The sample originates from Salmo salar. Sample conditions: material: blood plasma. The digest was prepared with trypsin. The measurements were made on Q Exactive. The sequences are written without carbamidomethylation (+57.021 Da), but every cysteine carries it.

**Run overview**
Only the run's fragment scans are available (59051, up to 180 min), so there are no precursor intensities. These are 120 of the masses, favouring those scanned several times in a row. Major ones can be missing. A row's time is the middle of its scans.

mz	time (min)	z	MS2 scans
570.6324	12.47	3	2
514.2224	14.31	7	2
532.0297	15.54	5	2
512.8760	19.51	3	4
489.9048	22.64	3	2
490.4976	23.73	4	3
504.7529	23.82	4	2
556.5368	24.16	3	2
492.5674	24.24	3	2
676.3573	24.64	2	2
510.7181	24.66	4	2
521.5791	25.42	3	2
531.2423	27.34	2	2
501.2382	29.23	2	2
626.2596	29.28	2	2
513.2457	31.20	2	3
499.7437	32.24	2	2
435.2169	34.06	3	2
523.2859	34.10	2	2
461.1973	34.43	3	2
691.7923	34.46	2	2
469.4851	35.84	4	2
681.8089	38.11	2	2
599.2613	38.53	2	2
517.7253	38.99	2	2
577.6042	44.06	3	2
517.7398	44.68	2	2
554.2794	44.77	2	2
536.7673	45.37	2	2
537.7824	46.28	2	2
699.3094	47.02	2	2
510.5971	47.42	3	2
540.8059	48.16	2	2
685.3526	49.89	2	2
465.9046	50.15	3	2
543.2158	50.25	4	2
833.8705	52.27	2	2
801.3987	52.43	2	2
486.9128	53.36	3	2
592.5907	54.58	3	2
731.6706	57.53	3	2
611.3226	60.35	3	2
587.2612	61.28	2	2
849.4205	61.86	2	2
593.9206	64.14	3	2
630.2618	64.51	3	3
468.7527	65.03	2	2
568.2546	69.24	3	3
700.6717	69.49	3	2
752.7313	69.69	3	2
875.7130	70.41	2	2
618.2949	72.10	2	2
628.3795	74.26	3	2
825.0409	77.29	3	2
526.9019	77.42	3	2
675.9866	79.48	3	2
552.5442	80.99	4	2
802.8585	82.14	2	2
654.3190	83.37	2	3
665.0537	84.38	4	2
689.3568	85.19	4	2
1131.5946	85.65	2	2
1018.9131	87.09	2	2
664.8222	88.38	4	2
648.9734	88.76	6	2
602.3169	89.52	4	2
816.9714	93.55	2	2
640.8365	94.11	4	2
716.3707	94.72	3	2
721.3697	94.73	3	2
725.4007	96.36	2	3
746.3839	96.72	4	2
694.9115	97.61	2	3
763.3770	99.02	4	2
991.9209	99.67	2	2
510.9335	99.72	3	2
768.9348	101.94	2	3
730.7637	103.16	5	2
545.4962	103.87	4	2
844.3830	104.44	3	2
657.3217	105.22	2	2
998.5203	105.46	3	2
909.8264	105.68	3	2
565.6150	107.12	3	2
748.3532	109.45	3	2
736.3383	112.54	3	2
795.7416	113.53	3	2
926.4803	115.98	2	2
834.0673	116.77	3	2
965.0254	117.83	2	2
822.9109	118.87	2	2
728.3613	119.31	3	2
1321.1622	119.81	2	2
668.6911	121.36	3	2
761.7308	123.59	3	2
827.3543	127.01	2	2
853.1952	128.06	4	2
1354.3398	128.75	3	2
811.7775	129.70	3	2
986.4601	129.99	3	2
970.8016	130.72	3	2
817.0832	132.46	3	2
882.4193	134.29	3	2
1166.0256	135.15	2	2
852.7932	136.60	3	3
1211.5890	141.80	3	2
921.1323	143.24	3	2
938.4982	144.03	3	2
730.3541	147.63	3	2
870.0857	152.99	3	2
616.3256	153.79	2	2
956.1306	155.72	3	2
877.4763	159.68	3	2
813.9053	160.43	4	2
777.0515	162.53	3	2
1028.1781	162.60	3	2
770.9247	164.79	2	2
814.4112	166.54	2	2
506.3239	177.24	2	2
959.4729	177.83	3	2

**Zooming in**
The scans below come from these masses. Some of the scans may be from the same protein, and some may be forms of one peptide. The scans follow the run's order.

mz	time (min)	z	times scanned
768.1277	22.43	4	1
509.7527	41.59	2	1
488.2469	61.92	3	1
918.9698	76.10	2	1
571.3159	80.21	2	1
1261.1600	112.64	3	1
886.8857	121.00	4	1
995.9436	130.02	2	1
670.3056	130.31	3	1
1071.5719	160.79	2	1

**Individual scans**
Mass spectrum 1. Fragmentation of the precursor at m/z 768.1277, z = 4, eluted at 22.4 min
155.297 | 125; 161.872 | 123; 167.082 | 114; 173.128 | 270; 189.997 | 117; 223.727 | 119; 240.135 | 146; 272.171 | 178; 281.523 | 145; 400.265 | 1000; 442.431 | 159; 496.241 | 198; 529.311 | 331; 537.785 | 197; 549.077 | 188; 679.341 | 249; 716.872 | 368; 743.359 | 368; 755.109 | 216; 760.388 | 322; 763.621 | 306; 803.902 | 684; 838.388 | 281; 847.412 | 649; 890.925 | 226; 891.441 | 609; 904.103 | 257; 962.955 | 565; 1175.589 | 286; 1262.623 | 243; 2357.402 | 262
Shortlist: {"VTGTHFKPSTSGSSSSSGLSTGSGTKDEPRK via the M+2 peak": 0.90}
Protein: Fibrinogen alpha chain isoform X1 (fga, A0A1S3SBW9)
Fragment matches: y(3) 400.27, y(4) 529.31, y(10)²⁺ 537.79, y(11) 1175.59, y(12) 1262.62, y(14)²⁺ 716.87, y(15)²⁺ 760.39, y(16)²⁺ 803.90, y(17)²⁺ 847.41, y(18)²⁺ 890.93, y(20)²⁺ 962.96, b(5) 496.24, y(13)-H2O²⁺ 679.34, b(3)-H2O 240.14, b(18)-NH3²⁺ 838.39, a(2) 173.13

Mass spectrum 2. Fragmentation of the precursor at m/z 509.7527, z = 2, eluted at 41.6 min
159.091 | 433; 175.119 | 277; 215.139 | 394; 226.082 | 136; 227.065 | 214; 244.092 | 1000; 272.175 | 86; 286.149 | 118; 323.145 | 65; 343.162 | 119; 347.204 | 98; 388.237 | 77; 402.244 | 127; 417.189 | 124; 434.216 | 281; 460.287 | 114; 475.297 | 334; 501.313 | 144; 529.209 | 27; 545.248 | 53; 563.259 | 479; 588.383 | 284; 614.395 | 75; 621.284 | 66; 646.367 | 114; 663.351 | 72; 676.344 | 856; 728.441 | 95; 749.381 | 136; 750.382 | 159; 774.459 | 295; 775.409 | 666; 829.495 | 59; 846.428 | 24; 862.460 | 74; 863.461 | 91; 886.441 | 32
Shortlist: {"DQVIEMQR": 0.99}
Protein: Fibrinogen alpha chain isoform X1 (fga, A0A1S3SBW9)
Fragment matches: y(1) 175.12, y(3) 434.22, y(4) 563.26, y(5) 676.34, y(6) 775.41, b(2) 244.09, b(3) 343.16, y(2)-NH3 286.15, y(3)-NH3 417.19, y(4)-H2O 545.25, y(7)-NH3 886.44, b(2)-H2O 226.08, b(2)-NH3 227.07

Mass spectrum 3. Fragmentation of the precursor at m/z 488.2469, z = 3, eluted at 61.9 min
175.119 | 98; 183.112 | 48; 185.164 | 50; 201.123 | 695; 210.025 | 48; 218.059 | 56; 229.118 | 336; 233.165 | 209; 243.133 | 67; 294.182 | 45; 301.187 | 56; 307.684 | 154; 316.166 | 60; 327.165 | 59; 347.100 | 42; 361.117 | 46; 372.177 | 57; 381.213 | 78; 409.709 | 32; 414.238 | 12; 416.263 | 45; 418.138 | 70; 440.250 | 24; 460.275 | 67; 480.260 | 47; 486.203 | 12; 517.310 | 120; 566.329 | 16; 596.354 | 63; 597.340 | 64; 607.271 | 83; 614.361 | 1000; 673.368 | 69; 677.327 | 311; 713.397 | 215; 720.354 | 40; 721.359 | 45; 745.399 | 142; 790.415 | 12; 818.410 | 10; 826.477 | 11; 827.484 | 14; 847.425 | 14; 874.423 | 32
Shortlist: {"IEEVSGGLGCEALK via the M+1 peak": 0.90}
Protein: Fibrinogen alpha chain isoform X1 (fga, A0A1S3SBW9)
Fragment matches: y(4) 460.28, y(6) 677.33, y(7) 790.42, y(8) 847.43, b(2) 243.13, b(3) 372.18

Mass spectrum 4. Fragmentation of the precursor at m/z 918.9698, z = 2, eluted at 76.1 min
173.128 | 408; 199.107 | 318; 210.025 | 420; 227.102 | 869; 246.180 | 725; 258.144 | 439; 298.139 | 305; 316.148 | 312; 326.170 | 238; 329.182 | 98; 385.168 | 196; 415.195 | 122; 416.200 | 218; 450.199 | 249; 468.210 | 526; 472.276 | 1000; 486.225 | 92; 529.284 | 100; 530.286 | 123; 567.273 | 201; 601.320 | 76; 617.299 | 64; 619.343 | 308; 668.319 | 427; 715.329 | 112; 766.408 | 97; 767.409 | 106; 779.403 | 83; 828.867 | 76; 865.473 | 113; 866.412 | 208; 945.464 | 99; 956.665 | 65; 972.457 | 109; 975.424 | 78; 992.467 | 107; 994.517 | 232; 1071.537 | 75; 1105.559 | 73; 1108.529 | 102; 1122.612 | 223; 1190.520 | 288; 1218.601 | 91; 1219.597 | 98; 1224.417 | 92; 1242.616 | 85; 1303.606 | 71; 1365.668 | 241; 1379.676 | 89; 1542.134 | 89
Shortlist: {"SGLAEEQKEVFFPEVK": 0.99}
Protein: Fibrinogen alpha chain isoform X1 (fga, A0A1S3SBW9)
Fragment matches: y(2) 246.18, y(4) 472.28, y(5) 619.34, y(6) 766.41, y(7) 865.47, y(8) 994.52, y(9) 1122.61, b(3) 258.14, b(4) 329.18, b(7) 715.33, b(9) 972.46, b(10) 1071.54, b(11) 1218.60, b(12) 1365.67, internal-PEV 326.17, b(11)+i 1219.60

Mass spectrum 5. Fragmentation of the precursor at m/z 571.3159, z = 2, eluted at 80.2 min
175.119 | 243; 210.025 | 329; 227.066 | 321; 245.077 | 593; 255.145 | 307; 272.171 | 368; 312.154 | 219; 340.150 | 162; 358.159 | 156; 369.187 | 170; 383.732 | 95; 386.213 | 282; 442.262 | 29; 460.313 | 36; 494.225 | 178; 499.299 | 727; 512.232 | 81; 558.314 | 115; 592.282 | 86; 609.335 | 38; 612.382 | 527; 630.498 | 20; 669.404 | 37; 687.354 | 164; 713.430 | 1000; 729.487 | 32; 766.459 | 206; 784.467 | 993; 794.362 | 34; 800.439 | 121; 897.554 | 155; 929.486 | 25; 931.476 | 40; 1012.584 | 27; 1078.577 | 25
Shortlist: {"EDIATILNPR": 0.99}
Protein: Fibrinogen alpha chain isoform X1 (fga, A0A1S3SBW9)
Fragment matches: y(1) 175.12, y(2) 272.17, y(3) 386.21, y(4) 499.30, y(5) 612.38, y(6) 713.43, y(7) 784.47, y(8) 897.55, y(9) 1012.58, b(2) 245.08, b(3) 358.16, y(2)-NH3 255.15, y(3)-NH3 369.19, y(7)-H2O 766.46, y(7)-H2O²⁺ 383.73, b(2)-H2O 227.07, b(3)-H2O 340.15, b(5)-H2O 512.23

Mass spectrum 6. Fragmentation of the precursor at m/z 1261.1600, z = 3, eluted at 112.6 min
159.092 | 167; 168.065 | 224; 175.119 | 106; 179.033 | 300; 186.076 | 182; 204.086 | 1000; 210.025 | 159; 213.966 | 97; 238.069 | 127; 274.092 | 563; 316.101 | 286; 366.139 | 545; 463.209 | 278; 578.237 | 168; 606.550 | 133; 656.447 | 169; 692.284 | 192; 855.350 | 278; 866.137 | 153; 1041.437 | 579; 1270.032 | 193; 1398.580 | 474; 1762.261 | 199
Shortlist: {"FSTFDKDNDQWEESCAEMYGGGWWYNN[Deamidated]CQR": 0.55}
Protein: Fibrinogen alpha chain isoform X1 (fga, A0A1S3SBW9), if the peptide is right
Fragment matches: y(1) 175.12, y(3) 463.21, y(4) 578.24, y(5) 692.28, y(6) 855.35, y(7) 1041.44, y(11) 1398.58, imm. W 159.09

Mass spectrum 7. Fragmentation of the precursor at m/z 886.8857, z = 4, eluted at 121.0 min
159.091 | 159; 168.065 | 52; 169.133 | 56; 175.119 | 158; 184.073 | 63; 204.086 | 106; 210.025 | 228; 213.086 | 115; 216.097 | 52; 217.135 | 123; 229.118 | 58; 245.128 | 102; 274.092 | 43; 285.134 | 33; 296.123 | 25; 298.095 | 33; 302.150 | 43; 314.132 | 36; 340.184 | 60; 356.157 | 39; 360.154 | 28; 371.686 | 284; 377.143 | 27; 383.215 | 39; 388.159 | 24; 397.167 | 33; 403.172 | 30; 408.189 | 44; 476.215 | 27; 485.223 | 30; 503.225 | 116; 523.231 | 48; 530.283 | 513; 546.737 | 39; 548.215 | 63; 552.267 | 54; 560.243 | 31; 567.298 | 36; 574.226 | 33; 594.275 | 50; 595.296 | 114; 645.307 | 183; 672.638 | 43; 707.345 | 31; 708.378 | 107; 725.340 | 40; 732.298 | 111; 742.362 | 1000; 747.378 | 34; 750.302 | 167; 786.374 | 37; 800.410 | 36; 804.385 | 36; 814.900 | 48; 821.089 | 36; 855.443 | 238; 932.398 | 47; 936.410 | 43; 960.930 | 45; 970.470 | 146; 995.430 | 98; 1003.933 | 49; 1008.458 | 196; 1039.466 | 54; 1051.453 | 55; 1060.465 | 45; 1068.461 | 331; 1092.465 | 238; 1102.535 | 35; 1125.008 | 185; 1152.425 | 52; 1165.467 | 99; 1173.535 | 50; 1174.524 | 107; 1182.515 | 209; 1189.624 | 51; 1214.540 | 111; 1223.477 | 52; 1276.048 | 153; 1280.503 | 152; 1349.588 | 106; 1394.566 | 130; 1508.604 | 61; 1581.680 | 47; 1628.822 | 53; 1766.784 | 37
Shortlist: {"TGGTGFGGDPFGMDLGAFMRENDEDDIPDFHAR": 0.90}
Protein: Fibrinogen alpha chain isoform X1 (fga, A0A1S3SBW9)
Fragment matches: y(1) 175.12, y(3) 383.22, y(4) 530.28, y(5) 645.31, y(6) 742.36, y(6)²⁺ 371.69, y(7) 855.44, y(8) 970.47, y(10) 1214.54, y(16)²⁺ 1003.93, y(22)²⁺ 1276.05, y(23)²⁺ 1349.59, y(24)³⁺ 932.40, b(3) 216.10, b(9) 750.30, b(12) 1051.45, y(6)-NH3 725.34, y(9)-NH3 1068.46, y(16)-NH3²⁺ 995.43, b(5)-H2O 356.16, b(6)-H2O 503.23, b(7)-H2O 560.24, b(9)-H2O 732.30, internal-DP 213.09, internal-PF-CO 217.14, internal-DL 229.12, internal-PF 245.13, internal-FH 285.13, internal-PFG 302.15, internal-DPF 360.15, internal-FGGD 377.14, internal-PFGMD 548.22

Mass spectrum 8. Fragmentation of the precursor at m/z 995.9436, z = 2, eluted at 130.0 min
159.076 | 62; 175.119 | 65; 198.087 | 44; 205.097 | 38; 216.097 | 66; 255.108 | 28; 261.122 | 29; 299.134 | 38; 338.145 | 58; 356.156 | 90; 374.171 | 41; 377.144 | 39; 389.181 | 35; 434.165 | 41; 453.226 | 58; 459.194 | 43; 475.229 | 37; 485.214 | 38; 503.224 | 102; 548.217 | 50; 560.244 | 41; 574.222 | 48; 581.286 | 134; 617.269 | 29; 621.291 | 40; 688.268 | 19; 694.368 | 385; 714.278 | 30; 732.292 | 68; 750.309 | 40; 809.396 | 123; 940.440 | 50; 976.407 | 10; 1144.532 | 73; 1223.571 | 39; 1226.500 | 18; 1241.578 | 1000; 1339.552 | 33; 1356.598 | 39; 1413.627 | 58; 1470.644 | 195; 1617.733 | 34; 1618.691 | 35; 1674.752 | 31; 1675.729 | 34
Against scan 7, this peptide measures about 1553.64 Da lighter. Recurring here: scan 7's b(3), b(9) and y(1).
Shortlist: {"TGGTGFGGDPFGMDLGAFMR": 0.99}
Protein: Fibrinogen alpha chain isoform X1 (fga, A0A1S3SBW9)
Fragment matches: y(1) 175.12, y(3) 453.23, y(5) 581.29, y(6) 694.37, y(7) 809.40, y(8) 940.44, y(10) 1144.53, y(11) 1241.58, y(11)²⁺ 621.29, y(12) 1356.60, y(13) 1413.63, y(14) 1470.64, y(15) 1617.73, y(16) 1674.75, b(2) 159.08, b(3) 216.10, b(5) 374.17, b(9) 750.31, y(11)-H2O 1223.57, b(3)-H2O 198.09, b(4)-H2O 299.13, b(5)-H2O 356.16, b(6)-H2O 503.22, b(7)-H2O 560.24, b(8)-H2O 617.27, b(9)-H2O 732.29, b(11)-H2O 976.41, internal-GF 205.10, internal-FGGD 377.14, internal-PFGMD 548.22

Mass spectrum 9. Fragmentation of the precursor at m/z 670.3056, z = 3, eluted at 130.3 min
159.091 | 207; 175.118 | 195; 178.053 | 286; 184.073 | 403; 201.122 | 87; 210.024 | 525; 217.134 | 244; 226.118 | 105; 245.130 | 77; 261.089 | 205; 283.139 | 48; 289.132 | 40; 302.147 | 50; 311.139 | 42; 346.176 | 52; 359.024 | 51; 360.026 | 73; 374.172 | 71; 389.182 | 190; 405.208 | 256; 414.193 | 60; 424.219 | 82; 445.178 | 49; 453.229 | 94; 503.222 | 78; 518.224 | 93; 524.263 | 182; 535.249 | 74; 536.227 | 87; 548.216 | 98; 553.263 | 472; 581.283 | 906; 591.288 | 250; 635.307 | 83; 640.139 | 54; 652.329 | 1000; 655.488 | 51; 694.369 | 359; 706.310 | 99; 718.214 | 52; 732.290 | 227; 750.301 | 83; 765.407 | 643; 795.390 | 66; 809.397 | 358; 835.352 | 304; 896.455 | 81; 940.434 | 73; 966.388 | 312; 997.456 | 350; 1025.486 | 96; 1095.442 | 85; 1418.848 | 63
Shortlist: {"TGGTGFGGDP[Oxidation]FGMDLGAFMR via the M+2 peak": 0.85}
Protein: Fibrinogen alpha chain isoform X1 (fga, A0A1S3SBW9)
Fragment matches: y(1) 175.12, y(3) 453.23, y(4) 524.26, y(5) 581.28, y(6) 694.37, y(7) 809.40, y(8) 940.43, y(9) 997.46, b(9) 750.30, y(2)-NH3 289.13, y(13)-H2O²⁺ 706.31, b(6)-H2O 503.22, b(9)-H2O 732.29

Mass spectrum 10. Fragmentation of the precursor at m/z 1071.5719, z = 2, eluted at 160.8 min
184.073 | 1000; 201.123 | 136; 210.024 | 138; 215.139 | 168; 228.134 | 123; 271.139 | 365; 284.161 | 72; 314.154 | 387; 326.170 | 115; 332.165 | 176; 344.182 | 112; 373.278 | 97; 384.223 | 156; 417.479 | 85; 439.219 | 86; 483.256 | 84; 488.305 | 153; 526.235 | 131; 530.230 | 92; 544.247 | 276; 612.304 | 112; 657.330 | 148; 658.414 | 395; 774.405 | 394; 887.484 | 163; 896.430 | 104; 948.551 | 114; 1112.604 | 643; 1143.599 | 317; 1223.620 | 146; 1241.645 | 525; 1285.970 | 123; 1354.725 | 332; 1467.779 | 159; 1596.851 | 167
Shortlist: {"LSMITELLEGSFYGLDLLK": 0.99}
Protein: Olfactomedin-like 2Ba isoform X1 (olfml2ba, A0A1S3KJZ8)
Fragment matches: y(3) 373.28, y(4) 488.31, y(6) 658.41, y(10) 1112.60, y(11) 1241.65, y(12) 1354.73, y(14) 1596.85, b(2) 201.12, b(3) 332.17, y(11)-H2O 1223.62, b(3)-H2O 314.15, b(6)-H2O 657.33, internal-IT 215.14, internal-ITE-H2O 326.17, internal-ITE 344.18

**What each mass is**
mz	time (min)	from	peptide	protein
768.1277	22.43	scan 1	VTGTHFKPSTSGSSSSSGLSTGSGTKDEPRK via the M+2 peak	fga
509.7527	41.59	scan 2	DQVIEMQR	fga
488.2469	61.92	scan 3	IEEVSGGLGCEALK via the M+1 peak	fga
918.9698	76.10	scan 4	SGLAEEQKEVFFPEVK	fga
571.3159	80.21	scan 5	EDIATILNPR	fga
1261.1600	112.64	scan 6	FSTFDKDNDQWEESCAEMYGGGWWYNN[Deamidated]CQR (uncertain)	fga, if the peptide is right
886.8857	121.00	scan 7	TGGTGFGGDPFGMDLGAFMRENDEDDIPDFHAR	fga
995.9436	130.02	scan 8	TGGTGFGGDPFGMDLGAFMR	fga
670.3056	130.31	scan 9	TGGTGFGGDP[Oxidation]FGMDLGAFMR via the M+2 peak	fga
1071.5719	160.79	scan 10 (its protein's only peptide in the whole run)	LSMITELLEGSFYGLDLLK	olfml2ba (rests on one peptide)

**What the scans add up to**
- Scans 1, 2, 3, 4, 5, 7, 8 and 9: 7 peptides of Fibrinogen alpha chain isoform X1 (fga, A0A1S3SBW9). These scans cover residues 20-29, 158-165, 237-252, 274-304, 374-387 and 442-474 of its 740 residues. Scan 6 may belong here too.